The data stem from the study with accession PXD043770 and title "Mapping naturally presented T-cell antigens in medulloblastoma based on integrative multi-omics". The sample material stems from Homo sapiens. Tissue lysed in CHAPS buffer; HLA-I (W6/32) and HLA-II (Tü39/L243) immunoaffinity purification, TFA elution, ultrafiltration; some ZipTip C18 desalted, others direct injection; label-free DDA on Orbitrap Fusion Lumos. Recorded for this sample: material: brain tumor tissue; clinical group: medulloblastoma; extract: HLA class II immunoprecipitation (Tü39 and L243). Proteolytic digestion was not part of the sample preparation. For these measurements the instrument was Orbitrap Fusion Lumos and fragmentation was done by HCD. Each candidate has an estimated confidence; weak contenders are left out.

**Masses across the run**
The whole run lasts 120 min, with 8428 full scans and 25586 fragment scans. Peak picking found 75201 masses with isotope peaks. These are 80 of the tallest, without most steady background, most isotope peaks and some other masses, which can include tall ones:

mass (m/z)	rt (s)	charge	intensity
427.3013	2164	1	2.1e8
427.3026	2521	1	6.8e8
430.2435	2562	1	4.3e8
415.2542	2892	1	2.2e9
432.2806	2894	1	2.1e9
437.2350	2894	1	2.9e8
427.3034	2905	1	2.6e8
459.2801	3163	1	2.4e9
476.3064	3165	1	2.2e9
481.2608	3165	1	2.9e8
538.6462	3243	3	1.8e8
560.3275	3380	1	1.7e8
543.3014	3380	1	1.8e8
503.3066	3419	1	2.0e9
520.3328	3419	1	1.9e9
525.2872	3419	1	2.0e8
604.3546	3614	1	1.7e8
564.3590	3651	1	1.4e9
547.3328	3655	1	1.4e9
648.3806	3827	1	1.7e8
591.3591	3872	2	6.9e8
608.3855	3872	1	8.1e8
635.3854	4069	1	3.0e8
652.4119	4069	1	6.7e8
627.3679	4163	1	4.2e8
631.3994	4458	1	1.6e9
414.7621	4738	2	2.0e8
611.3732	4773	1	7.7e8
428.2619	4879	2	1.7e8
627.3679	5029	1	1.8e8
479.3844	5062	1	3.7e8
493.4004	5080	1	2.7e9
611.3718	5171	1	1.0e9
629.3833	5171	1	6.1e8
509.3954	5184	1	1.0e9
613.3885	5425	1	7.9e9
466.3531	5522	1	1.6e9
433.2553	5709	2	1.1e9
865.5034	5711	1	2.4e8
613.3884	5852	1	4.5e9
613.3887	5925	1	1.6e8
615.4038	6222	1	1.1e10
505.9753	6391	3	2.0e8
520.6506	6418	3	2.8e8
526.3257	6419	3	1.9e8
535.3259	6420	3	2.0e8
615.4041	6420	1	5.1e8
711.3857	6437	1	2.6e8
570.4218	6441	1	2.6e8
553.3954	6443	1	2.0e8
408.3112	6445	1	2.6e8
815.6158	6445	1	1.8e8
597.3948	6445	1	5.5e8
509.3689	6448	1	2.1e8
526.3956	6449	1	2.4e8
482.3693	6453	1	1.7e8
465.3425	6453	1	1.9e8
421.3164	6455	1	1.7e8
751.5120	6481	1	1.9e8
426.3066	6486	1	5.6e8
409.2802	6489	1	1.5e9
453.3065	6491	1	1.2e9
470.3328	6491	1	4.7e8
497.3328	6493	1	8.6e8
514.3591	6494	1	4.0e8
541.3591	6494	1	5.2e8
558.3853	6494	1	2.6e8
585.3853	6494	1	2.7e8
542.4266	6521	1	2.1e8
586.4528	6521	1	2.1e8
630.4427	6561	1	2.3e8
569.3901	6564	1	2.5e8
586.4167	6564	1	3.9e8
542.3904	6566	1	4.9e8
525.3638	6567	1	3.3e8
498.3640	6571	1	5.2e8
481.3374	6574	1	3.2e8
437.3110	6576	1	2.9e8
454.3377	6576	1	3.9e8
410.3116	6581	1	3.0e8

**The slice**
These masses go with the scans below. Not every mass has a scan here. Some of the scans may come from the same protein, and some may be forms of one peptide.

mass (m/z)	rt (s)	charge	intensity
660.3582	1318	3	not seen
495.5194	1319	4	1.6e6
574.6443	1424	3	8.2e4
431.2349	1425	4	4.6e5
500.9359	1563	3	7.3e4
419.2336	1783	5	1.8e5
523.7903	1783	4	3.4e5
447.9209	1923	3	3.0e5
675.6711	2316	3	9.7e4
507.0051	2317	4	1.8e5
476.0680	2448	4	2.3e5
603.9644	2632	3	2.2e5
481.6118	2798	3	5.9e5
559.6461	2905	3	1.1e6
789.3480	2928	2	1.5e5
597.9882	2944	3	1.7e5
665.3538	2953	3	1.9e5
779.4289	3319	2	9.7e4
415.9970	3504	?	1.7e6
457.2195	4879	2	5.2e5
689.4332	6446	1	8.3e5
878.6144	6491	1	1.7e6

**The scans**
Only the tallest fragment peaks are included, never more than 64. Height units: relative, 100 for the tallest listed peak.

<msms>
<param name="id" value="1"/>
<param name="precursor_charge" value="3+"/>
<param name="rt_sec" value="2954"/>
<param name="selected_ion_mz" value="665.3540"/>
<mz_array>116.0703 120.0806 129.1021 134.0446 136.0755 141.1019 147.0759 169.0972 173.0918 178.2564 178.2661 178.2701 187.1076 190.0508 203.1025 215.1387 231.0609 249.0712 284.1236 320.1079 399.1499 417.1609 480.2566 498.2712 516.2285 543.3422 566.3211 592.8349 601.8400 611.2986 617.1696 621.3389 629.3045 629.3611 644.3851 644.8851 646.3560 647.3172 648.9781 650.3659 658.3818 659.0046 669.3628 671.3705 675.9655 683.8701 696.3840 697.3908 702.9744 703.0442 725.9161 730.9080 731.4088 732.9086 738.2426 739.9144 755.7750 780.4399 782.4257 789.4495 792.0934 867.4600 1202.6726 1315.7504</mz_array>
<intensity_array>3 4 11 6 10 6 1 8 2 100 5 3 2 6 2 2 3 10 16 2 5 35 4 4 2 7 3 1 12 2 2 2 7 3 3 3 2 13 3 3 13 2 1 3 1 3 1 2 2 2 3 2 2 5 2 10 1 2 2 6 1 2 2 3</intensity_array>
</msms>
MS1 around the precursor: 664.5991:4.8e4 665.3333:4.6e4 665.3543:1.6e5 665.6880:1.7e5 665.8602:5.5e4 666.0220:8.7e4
Sequence: TTKKGSITSVQAIYVPADD
Posterior probability: 0.99
Protein: ATP synthase F(1) complex subunit beta, mitochondrial (ATP5F1B, P06576)
Assigned peaks:
134.04 → y1
249.07 → y2
320.11 → y3
417.16 → y4
516.23 → y5
203.10 → b2
566.32 → b11²⁺
1202.67 → b12
601.84 → b12²⁺
1315.75 → b13
658.38 → b13²⁺
739.91 → b14²⁺
789.45 → b15²⁺
231.06 → y2-H2O
399.15 → y4-H2O
592.83 → b12-H2O²⁺
730.91 → b14-H2O²⁺
780.44 → b15-H2O²⁺
284.12 → int. PAD
136.08 → immonium Y
731.41 → b14-H2O²⁺ iso1

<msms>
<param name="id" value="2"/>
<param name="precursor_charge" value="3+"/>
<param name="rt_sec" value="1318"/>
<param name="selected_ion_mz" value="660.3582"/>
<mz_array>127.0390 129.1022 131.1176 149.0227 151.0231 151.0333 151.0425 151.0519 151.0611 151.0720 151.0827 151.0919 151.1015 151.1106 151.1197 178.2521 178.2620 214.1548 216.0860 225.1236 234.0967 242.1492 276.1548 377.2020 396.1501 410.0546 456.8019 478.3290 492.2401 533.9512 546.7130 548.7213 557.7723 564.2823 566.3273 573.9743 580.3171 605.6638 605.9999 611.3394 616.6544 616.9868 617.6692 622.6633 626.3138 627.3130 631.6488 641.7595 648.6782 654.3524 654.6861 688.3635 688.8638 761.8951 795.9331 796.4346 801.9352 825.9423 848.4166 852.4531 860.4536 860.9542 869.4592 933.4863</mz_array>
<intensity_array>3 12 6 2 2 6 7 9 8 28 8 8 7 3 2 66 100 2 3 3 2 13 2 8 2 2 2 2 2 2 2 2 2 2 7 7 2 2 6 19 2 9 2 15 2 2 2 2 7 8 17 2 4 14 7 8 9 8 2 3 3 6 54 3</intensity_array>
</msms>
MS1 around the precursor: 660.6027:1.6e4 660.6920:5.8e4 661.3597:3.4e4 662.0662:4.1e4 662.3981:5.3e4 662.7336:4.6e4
Sequence: IQSKFEDLNKRKDTKE
Posterior probability: 0.99
Protein: Guanine nucleotide-binding protein G(i) subunit alpha-2 (GNAI2, P04899)
Assigned peaks:
276.15 → y2
377.20 → y3
566.33 → y9²⁺
688.36 → y11²⁺
761.90 → y12²⁺
825.94 → y13²⁺
869.46 → y14²⁺
933.49 → y15²⁺
622.66 → y15³⁺
242.15 → b2
848.42 → b7
801.94 → b13²⁺
852.45 → b14²⁺
860.45 → y14-H2O²⁺
225.12 → b2-NH3
214.15 → a2
654.35 → p-H2O³⁺
654.69 → p-NH3³⁺
860.95 → y14-H2O²⁺ iso1

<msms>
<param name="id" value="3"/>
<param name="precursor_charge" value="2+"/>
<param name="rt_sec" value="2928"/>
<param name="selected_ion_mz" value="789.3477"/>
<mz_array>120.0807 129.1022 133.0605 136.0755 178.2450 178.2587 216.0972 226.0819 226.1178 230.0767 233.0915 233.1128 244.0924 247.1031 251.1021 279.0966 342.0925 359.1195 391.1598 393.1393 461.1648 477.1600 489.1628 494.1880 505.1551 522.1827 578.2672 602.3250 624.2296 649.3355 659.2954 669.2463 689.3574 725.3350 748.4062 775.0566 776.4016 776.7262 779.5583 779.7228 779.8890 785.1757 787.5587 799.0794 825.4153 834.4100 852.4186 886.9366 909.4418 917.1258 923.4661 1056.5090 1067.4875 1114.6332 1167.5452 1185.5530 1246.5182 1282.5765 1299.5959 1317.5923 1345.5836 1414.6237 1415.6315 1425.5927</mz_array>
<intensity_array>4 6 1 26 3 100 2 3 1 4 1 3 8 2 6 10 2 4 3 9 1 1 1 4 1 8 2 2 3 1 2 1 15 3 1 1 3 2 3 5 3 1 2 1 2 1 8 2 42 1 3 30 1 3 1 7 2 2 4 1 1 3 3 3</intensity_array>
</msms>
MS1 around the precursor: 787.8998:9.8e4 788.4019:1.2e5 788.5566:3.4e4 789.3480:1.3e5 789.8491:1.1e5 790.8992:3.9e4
Sequence: YDNEFGYSNRVVD
Posterior probability: 0.99
Protein: Glyceraldehyde-3-phosphate dehydrogenase (GAPDH, P04406)
Assigned peaks:
233.11 → y2
602.33 → y5
689.36 → y6
852.42 → y7
909.44 → y8
1056.51 → y9
1185.55 → y10
1299.60 → y11
1414.62 → y12
279.10 → b2
393.14 → b3
522.18 → b4
669.25 → b5
1246.52 → b10
1345.58 → b11
834.41 → y7-H2O
1167.55 → y10-H2O
1282.58 → y11-NH3
505.16 → b4-NH3
251.10 → a2
494.19 → a4
1317.59 → a11
216.10 → int. NE-CO
226.08 → int. NE-H2O
230.08 → int. DN
244.09 → int. NE
359.12 → int. DNE
391.16 → int. NEF
120.08 → immonium F
136.08 → immonium Y
1415.63 → y12 iso1

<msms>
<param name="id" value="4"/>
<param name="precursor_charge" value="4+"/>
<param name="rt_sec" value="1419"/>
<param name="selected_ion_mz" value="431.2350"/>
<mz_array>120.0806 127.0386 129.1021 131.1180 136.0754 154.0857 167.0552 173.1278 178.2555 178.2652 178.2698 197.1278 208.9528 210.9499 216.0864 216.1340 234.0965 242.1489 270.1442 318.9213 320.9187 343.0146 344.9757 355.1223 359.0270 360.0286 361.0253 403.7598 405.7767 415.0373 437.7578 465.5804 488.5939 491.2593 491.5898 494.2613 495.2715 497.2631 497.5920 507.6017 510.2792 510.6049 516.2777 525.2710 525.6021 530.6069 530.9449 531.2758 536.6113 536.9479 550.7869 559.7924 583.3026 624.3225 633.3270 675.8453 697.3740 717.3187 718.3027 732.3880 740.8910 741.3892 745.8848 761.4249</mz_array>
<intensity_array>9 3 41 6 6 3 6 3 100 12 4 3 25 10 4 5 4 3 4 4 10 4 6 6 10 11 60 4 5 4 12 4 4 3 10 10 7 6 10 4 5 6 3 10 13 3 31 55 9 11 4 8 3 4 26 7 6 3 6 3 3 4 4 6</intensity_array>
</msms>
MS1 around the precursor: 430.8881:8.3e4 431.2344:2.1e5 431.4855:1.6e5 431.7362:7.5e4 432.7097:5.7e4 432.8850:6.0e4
Relative to scan 2, the neutral mass is about 257.14 Da lighter. Shared peaks include scan 2's b2. Moved by the same mass, divided by the ion's charge: scan 2's y9²⁺ to 437.76 (y7²⁺ here), y11²⁺ to 559.79 (y9²⁺ here), y12²⁺ to 633.33 (y10²⁺ here), y13²⁺ to 697.37 (y11²⁺ here), y14²⁺ to 740.89 (y12²⁺ here).
Sequence: IQSKFEDLNKRKDT
Posterior probability: 0.99
Protein: Guanine nucleotide-binding protein G(i) subunit alpha-2 (GNAI2, P04899)
Assigned peaks:
761.42 → y6
437.76 → y7²⁺
495.27 → y8²⁺
559.79 → y9²⁺
633.33 → y10²⁺
697.37 → y11²⁺
740.89 → y12²⁺
494.26 → y12³⁺
536.95 → y13³⁺
242.15 → b2
550.79 → y9-H2O²⁺
624.32 → y10-H2O²⁺
120.08 → immonium F
741.39 → y12²⁺ iso1

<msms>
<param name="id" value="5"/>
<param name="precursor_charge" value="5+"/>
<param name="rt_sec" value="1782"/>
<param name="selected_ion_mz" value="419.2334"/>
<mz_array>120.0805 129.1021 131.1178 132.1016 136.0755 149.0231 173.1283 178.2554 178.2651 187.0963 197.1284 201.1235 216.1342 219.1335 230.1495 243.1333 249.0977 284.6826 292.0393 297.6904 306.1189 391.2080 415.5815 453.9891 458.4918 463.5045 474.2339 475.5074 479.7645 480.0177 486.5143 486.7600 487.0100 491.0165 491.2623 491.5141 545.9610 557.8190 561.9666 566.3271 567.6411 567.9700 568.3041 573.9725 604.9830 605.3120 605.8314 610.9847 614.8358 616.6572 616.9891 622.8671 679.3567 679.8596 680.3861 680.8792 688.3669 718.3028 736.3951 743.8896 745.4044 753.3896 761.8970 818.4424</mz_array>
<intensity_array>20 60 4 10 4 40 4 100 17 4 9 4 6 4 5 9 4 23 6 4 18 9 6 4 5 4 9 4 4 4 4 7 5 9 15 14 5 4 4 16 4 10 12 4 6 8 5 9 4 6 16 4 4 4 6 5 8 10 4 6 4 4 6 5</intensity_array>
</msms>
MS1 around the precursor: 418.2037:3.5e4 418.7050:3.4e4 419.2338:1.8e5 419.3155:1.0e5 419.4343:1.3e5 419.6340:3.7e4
Sequence: IQSKFEDLNKRKDTKEI
Posterior probability: 0.90
Protein: Guanine nucleotide-binding protein G(i) subunit alpha-2 (GNAI2, P04899)
Assigned peaks:
132.10 → y1
605.31 → y5
566.33 → y9²⁺
622.87 → y10²⁺
415.58 → y10³⁺
818.44 → y13²⁺
545.96 → y13³⁺
243.13 → y2-H2O
557.82 → y9-NH3²⁺
736.40 → y12-NH3²⁺
120.08 → immonium F

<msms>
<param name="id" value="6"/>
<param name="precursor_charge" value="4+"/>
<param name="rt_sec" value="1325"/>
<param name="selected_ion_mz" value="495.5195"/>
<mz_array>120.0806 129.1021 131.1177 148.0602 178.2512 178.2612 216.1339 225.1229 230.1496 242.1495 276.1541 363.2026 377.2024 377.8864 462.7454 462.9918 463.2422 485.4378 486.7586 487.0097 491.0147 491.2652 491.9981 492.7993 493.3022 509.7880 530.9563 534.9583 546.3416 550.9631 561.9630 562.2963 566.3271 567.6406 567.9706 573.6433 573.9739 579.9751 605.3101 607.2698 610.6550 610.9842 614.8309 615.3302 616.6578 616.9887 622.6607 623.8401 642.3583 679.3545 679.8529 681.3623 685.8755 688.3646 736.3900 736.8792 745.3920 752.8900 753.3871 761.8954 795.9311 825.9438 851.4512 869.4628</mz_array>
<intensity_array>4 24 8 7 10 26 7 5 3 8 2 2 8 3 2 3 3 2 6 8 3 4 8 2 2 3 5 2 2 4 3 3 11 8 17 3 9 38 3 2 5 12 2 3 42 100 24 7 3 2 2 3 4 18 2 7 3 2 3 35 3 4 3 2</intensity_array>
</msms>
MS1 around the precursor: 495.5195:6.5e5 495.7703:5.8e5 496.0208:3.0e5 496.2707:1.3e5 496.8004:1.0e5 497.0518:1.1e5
Same neutral mass as scan 2, at another charge and at about the same time. Recurring here: that scan's y2, y3, y9²⁺, y11²⁺, y12²⁺, y13²⁺, y14²⁺ and y15³⁺.
Sequence: IQSKFEDLNKRKDTKE
Posterior probability: 0.99
Protein: Guanine nucleotide-binding protein G(i) subunit alpha-2 (GNAI2, P04899)
Assigned peaks:
148.06 → y1
276.15 → y2
377.20 → y3
509.79 → y8²⁺
566.33 → y9²⁺
377.89 → y9³⁺
623.84 → y10²⁺
688.36 → y11²⁺
761.90 → y12²⁺
825.94 → y13²⁺
550.96 → y13³⁺
869.46 → y14²⁺
579.98 → y14³⁺
622.66 → y15³⁺
242.15 → b2
534.96 → b13³⁺
614.83 → y10-H2O²⁺
615.33 → y10-NH3²⁺
679.35 → y11-H2O²⁺
679.85 → y11-NH3²⁺
752.89 → y12-H2O²⁺
753.39 → y12-NH3²⁺
225.12 → b2-NH3
491.01 → p-H2O⁴⁺
491.27 → p-NH3⁴⁺
363.20 → int. SKF
120.08 → immonium F

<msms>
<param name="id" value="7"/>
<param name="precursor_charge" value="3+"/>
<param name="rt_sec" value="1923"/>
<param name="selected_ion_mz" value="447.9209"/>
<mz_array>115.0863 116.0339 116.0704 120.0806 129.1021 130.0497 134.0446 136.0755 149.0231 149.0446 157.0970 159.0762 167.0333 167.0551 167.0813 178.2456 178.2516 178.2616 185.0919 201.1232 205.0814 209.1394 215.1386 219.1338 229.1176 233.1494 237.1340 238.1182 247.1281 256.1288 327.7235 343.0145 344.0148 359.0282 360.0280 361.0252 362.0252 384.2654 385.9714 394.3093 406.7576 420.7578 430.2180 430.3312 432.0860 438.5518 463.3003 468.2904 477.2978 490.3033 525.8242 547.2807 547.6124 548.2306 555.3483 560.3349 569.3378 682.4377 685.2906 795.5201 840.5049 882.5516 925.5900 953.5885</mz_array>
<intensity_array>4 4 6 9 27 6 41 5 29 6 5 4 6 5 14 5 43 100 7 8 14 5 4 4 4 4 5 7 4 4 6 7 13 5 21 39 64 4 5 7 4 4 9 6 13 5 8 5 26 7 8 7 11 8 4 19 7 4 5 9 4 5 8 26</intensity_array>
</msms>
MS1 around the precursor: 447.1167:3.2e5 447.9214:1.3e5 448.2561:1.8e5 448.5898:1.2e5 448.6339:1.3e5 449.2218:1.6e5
Sequence: GGAKRVIISAPSAD
Posterior probability: 0.99
Protein: Glyceraldehyde-3-phosphate dehydrogenase (GAPDH, P04406)
Assigned peaks:
134.04 → y1
205.08 → y2
682.44 → b7
795.52 → b8
882.55 → b9
953.59 → b10
477.30 → b10²⁺
525.82 → b11²⁺
569.34 → b12²⁺
116.03 → y1-H2O
468.29 → b10-H2O²⁺
560.33 → b12-H2O²⁺
925.59 → a10
238.12 → int. SAP-H2O
256.13 → int. SAP

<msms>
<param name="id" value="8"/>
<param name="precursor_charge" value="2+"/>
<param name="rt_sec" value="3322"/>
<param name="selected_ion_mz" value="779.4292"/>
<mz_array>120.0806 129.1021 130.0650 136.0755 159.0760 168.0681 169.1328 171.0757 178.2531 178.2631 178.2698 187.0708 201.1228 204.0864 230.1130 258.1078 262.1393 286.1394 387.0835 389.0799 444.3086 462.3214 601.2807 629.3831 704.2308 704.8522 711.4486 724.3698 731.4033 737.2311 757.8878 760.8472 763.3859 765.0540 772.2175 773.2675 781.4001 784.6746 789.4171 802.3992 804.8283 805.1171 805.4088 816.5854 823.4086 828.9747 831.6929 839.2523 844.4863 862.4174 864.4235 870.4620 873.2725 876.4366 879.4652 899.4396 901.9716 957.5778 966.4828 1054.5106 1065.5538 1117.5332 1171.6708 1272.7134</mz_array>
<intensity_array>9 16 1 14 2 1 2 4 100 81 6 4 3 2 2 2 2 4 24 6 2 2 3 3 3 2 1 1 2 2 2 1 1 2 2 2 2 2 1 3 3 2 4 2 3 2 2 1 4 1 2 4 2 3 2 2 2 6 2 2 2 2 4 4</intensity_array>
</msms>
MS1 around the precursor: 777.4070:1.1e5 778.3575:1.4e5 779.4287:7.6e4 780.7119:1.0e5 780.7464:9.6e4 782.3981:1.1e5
Sequence: DAVTDVIIKNNLKD
Posterior probability: 0.90
Protein: Guanine nucleotide-binding protein G(i) subunit alpha-2 (GNAI2, P04899) (or a close relative)
Assigned peaks:
262.14 → y2
731.40 → y6
844.49 → y7
957.58 → y8
1171.67 → y10
1272.71 → y11
187.07 → b2
286.14 → b3
601.28 → b6
159.08 → a2

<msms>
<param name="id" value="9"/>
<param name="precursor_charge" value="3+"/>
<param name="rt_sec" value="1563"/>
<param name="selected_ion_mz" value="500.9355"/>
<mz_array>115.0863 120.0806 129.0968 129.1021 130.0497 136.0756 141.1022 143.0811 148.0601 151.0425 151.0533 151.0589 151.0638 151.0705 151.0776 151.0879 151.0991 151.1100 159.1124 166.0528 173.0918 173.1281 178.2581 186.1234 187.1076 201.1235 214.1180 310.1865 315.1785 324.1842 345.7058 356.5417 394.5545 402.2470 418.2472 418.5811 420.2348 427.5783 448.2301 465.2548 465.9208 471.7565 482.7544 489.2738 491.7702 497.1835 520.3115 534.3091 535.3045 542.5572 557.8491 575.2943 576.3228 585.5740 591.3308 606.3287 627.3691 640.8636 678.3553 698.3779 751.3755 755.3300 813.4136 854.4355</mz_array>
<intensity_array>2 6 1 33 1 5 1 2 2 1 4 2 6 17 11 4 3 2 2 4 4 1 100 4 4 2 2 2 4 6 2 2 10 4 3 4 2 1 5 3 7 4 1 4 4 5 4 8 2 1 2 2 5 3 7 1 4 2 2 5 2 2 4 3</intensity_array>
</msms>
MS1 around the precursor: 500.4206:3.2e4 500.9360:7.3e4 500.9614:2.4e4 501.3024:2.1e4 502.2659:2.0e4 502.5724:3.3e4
Sequence: RAGYKAAIVHNVDS
Posterior probability: 0.90
Protein: E3 ubiquitin-protein ligase RNF13 (RNF13, O43567)
Assigned peaks:
854.44 → y8
448.23 → b4
576.32 → b5
324.18 → b6²⁺
534.31 → b10²⁺
591.33 → b11²⁺
640.86 → b12²⁺
698.38 → b13²⁺
315.18 → b6-H2O²⁺
420.23 → a4
136.08 → immonium Y

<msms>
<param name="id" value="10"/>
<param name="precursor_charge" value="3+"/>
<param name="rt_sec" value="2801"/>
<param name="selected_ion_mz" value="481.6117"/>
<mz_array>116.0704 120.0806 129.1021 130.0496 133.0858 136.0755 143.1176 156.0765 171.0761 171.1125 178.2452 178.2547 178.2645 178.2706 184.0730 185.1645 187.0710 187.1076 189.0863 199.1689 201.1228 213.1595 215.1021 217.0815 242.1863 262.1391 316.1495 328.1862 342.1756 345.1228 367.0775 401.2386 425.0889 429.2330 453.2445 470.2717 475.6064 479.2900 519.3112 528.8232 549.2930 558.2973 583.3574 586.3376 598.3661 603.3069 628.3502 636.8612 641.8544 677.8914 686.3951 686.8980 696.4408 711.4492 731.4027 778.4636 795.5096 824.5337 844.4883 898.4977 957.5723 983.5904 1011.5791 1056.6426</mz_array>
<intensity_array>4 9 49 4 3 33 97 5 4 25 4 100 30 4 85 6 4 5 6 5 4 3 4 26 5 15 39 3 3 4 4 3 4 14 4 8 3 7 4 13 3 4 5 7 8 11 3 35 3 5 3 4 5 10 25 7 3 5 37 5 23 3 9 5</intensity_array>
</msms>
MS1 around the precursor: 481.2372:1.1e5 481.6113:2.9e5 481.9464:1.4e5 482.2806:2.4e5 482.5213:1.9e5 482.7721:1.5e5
Against scan 8, this peptide measures about 115.03 Da lighter. The peaks in common include that scan's y2, y6, y7 and y8. Moved by the same mass: that scan's b3 to 171.11 (b2 here), y10 to 1056.64 (y9 here).
Sequence: AVTDVIIKNNLKD
Posterior probability: 0.99
Protein: Guanine nucleotide-binding protein G(i) subunit alpha-2 (GNAI2, P04899) (or a close relative)
Assigned peaks:
262.14 → y2
603.31 → y5
731.40 → y6
844.49 → y7
957.57 → y8
479.29 → y8²⁺
1056.64 → y9
528.82 → y9²⁺
586.34 → y10²⁺
636.86 → y11²⁺
686.40 → y12²⁺
171.11 → b2
628.35 → y11-NH3²⁺
143.12 → a2
475.61 → p-H2O³⁺
316.15 → int. VTD
328.19 → int. DVI
342.18 → int. NNL
429.23 → int. TDVI
470.27 → int. IKNN
686.90 → y12²⁺ iso1

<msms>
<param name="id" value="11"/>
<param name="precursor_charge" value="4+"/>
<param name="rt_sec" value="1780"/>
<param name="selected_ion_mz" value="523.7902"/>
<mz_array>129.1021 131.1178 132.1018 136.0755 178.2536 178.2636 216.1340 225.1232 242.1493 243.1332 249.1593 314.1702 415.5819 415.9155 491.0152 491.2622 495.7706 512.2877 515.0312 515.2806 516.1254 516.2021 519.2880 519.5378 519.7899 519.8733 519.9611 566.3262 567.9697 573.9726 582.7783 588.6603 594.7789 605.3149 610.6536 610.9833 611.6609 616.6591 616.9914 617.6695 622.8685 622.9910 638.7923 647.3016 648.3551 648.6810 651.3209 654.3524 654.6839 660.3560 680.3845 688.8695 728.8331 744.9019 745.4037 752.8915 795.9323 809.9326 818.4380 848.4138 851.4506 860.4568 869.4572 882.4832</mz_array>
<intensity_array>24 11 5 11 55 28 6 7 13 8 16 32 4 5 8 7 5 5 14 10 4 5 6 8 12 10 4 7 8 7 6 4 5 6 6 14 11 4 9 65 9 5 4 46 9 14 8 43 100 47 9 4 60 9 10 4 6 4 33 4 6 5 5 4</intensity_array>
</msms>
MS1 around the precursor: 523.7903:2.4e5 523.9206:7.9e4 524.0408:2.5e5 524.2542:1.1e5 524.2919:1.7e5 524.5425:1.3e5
The same neutral mass as scan 5, in a different charge state and at about the same time. Recurring here: scan 5's y1, y5, y9²⁺, y10²⁺, y10³⁺ and y13²⁺.
Sequence: IQSKFEDLNKRKDTKEI
Posterior probability: 0.99
Protein: Guanine nucleotide-binding protein G(i) subunit alpha-2 (GNAI2, P04899)
Assigned peaks:
132.10 → y1
605.31 → y5
566.33 → y9²⁺
622.87 → y10²⁺
415.58 → y10³⁺
744.90 → y12²⁺
818.44 → y13²⁺
882.48 → y14²⁺
588.66 → y14³⁺
617.67 → y15³⁺
660.36 → y16³⁺
242.15 → b2
848.41 → b7
654.35 → b16³⁺
243.13 → y2-H2O
225.12 → b2-NH3
519.29 → p-H2O⁴⁺
519.54 → p-NH3⁴⁺
491.26 → int. QSKF
415.92 → y10³⁺ iso1
519.79 → p-NH3⁴⁺ iso1
745.40 → y12²⁺ iso1

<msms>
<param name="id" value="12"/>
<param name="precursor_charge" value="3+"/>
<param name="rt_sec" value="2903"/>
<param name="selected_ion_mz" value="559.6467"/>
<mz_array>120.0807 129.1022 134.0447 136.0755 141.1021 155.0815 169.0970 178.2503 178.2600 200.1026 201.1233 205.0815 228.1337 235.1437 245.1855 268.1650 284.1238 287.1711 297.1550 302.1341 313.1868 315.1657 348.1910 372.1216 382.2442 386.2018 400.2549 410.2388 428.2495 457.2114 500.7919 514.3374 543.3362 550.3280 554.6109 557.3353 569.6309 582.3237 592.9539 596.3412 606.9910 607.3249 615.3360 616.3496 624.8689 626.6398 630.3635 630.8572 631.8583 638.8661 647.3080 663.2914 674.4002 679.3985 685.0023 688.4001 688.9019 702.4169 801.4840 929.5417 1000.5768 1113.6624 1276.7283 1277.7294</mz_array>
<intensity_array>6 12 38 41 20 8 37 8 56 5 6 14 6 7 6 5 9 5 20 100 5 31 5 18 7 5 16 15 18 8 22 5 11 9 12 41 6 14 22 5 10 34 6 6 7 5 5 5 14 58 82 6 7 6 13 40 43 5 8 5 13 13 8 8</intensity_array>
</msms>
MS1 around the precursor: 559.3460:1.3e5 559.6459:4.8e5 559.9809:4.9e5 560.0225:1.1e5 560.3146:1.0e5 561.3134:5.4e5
Sequence: KKGSITSVQAIYVPAD
Posterior probability: 0.99
Protein: ATP synthase F(1) complex subunit beta, mitochondrial (ATP5F1B, P06576)
Assigned peaks:
134.04 → y1
205.08 → y2
302.13 → y3
129.10 → b2²⁺
514.34 → b5
702.42 → b7
801.48 → b8
929.54 → b9
1000.58 → b10
500.79 → b10²⁺
1113.66 → b11
557.34 → b11²⁺
1276.73 → b12
638.87 → b12²⁺
688.40 → b13²⁺
284.12 → y3-H2O
679.40 → b13-H2O²⁺
141.10 → int. PA-CO
169.10 → int. PA
200.10 → int. QA
201.12 → int. SI
228.13 → int. VQ
268.17 → int. VPA
297.16 → int. SVQ-H2O
313.19 → int. QAI
315.17 → int. SVQ
348.19 → int. AIY
386.20 → int. SVQA
136.08 → immonium Y
688.90 → b13²⁺ iso1
1277.73 → b12 iso1

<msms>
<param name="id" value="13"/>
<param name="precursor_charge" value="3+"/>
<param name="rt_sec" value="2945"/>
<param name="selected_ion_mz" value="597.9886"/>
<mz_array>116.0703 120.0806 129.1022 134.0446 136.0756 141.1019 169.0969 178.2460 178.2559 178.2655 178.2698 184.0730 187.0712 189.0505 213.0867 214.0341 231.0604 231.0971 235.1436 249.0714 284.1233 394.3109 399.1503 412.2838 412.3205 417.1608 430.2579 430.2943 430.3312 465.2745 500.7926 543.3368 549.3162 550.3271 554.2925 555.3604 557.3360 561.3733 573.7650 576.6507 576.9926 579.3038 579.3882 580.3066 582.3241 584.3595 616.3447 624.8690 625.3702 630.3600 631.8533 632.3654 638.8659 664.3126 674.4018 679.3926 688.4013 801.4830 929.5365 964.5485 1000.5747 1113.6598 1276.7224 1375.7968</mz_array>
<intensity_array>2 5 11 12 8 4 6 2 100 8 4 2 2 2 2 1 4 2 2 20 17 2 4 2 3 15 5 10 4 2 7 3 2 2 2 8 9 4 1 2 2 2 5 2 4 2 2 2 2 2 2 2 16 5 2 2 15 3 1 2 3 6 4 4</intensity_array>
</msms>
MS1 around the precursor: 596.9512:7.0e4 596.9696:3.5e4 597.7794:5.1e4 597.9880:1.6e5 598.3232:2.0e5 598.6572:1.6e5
Relative to scan 12, the neutral mass is about 115.03 Da heavier. Shared peaks include that scan's b10, b10²⁺, b11, b11²⁺, b12, b12²⁺, b13²⁺ and y1. Moved by the same mass: scan 12's y3 to 417.16 (y4 here).
Sequence: KKGSITSVQAIYVPADD
Posterior probability: 0.99
Protein: ATP synthase F(1) complex subunit beta, mitochondrial (ATP5F1B, P06576)
Assigned peaks:
134.04 → y1
249.07 → y2
417.16 → y4
129.10 → b2²⁺
801.48 → b8
929.54 → b9
465.27 → b9²⁺
1000.57 → b10
500.79 → b10²⁺
1113.66 → b11
557.34 → b11²⁺
1276.72 → b12
638.87 → b12²⁺
1375.80 → b13
688.40 → b13²⁺
231.06 → y2-H2O
399.15 → y4-H2O
679.39 → b13-H2O²⁺
284.12 → int. PAD
136.08 → immonium Y

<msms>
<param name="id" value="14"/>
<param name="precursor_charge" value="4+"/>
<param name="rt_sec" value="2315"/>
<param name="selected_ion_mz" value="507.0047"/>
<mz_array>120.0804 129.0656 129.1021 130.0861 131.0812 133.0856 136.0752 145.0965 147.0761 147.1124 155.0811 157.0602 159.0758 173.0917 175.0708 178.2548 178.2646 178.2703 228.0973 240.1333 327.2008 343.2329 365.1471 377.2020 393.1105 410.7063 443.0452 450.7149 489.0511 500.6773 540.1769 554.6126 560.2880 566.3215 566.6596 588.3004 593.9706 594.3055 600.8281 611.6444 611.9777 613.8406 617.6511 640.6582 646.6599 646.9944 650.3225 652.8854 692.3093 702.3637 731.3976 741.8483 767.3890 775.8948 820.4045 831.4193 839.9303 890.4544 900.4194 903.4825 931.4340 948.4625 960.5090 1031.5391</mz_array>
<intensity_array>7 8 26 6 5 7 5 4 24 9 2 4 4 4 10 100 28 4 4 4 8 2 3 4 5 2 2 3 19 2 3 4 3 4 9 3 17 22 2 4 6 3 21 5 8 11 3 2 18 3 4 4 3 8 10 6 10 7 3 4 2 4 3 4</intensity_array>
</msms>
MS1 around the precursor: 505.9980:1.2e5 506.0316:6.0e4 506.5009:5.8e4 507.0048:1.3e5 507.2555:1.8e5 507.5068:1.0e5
Sequence: SSATQFRWIQKGEETEK
Posterior probability: 0.99
Protein: Reelin (RELN, P78509)
Assigned peaks:
147.11 → y1
377.20 → y3
692.31 → y6
820.40 → y7
410.71 → y7²⁺
948.46 → y8
702.36 → y11²⁺
775.89 → y12²⁺
839.93 → y13²⁺
560.29 → y13³⁺
890.45 → y14²⁺
593.97 → y14³⁺
617.65 → y15³⁺
646.66 → y16³⁺
175.07 → b2
129.10 → y1-H2O
130.09 → y1-NH3
931.43 → y8-NH3
767.39 → y12-NH3²⁺
831.42 → y13-NH3²⁺
157.06 → b2-H2O
228.10 → b3-H2O
594.31 → b10-H2O²⁺
147.08 → a2
120.08 → immonium F
646.99 → y16³⁺ iso1

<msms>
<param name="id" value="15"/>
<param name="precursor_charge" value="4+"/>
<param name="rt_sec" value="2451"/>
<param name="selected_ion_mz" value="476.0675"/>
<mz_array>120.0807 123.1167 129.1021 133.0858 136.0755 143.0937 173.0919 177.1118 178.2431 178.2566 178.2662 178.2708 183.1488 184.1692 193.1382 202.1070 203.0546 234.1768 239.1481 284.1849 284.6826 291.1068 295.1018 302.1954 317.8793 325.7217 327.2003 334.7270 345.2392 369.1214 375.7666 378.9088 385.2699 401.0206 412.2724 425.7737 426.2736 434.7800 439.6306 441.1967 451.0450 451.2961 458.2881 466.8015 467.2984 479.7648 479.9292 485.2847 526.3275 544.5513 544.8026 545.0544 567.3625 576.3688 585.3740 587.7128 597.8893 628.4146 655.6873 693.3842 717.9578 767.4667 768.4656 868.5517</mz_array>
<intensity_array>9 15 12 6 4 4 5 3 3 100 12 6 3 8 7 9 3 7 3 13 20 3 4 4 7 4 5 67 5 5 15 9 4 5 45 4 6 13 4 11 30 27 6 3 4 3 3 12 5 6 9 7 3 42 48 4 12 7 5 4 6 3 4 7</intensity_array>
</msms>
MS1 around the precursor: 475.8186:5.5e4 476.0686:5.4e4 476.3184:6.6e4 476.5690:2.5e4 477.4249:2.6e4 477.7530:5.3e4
Sequence: unknown

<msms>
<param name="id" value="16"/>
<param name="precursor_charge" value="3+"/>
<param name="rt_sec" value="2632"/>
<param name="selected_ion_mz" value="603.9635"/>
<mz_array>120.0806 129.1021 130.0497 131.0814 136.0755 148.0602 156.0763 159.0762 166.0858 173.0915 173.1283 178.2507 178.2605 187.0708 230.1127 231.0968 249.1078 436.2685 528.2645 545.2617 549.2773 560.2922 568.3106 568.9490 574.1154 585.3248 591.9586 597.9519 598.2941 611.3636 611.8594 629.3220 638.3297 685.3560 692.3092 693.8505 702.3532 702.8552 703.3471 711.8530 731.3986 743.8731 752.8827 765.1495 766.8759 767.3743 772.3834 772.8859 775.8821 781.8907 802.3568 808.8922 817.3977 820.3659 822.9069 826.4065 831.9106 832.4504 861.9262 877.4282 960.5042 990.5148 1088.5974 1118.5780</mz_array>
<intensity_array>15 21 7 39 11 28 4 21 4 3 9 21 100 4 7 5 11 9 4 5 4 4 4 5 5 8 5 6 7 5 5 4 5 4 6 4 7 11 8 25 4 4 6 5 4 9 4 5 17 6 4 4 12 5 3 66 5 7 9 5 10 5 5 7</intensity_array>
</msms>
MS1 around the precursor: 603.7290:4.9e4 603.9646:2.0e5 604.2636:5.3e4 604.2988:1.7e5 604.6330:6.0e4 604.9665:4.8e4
Sequence: SATQFRWIQKGEETE
Posterior probability: 0.99
Protein: Reelin (RELN, P78509)
Assigned peaks:
148.06 → y1
249.11 → y2
692.31 → y6
820.37 → y7
711.85 → y11²⁺
775.88 → y12²⁺
826.41 → y13²⁺
861.93 → y14²⁺
159.08 → b2
877.43 → b7
990.51 → b8
1118.58 → b9
831.91 → b14²⁺
130.05 → y1-H2O
231.10 → y2-H2O
802.36 → y7-H2O
703.35 → y11-NH3²⁺
766.88 → y12-H2O²⁺
767.37 → y12-NH3²⁺
817.40 → y13-H2O²⁺
772.38 → b13-H2O²⁺
822.91 → b14-H2O²⁺
131.08 → a2
173.09 → int. AT
187.07 → int. GE
230.11 → int. TQ
120.08 → immonium F
772.89 → b13-H2O²⁺ iso1

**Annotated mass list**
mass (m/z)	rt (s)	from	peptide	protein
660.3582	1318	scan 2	IQSKFEDLNKRKDTKE	GNAI2
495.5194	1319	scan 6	IQSKFEDLNKRKDTKE	GNAI2
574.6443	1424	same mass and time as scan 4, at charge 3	IQSKFEDLNKRKDT	GNAI2
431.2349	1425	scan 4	IQSKFEDLNKRKDT	GNAI2
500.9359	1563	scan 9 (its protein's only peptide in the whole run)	RAGYKAAIVHNVDS	RNF13 (rests on one peptide)
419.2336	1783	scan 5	IQSKFEDLNKRKDTKEI	GNAI2
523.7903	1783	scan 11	IQSKFEDLNKRKDTKEI	GNAI2
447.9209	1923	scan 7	GGAKRVIISAPSAD	GAPDH
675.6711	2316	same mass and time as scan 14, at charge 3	SSATQFRWIQKGEETEK	RELN
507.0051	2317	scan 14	SSATQFRWIQKGEETEK	RELN
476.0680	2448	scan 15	no label	-
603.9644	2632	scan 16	SATQFRWIQKGEETE	RELN
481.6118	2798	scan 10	AVTDVIIKNNLKD	GNAI2 (or a close relative)
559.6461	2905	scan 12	KKGSITSVQAIYVPAD	ATP5F1B
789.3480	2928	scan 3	YDNEFGYSNRVVD	GAPDH
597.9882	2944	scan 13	KKGSITSVQAIYVPADD	ATP5F1B
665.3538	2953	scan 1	TTKKGSITSVQAIYVPADD	ATP5F1B
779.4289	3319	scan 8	DAVTDVIIKNNLKD	GNAI2 (or a close relative)
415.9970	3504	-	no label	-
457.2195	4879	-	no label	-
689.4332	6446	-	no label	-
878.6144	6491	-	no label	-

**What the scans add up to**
- Scans 1, 12 and 13: 3 peptides of ATP synthase F(1) complex subunit beta, mitochondrial (ATP5F1B, P06576). These scans cover residues 348-366 of its 529 residues.
- Scans 2, 4, 5, 6, 8, 10 and 11: 5 peptides of Guanine nucleotide-binding protein G(i) subunit alpha-2 (GNAI2, P04899). These scans cover residues 304-320 and 338-351 of its 355 residues. 2 of the peptides could also come from a close relative.
- Scans 3 and 7: 2 peptides of Glyceraldehyde-3-phosphate dehydrogenase (GAPDH, P04406). These scans cover residues 114-127 and 314-326 of its 335 residues.
- Scans 14 and 16: 2 peptides of Reelin (RELN, P78509). These scans cover residues 3201-3217 of its 3460 residues.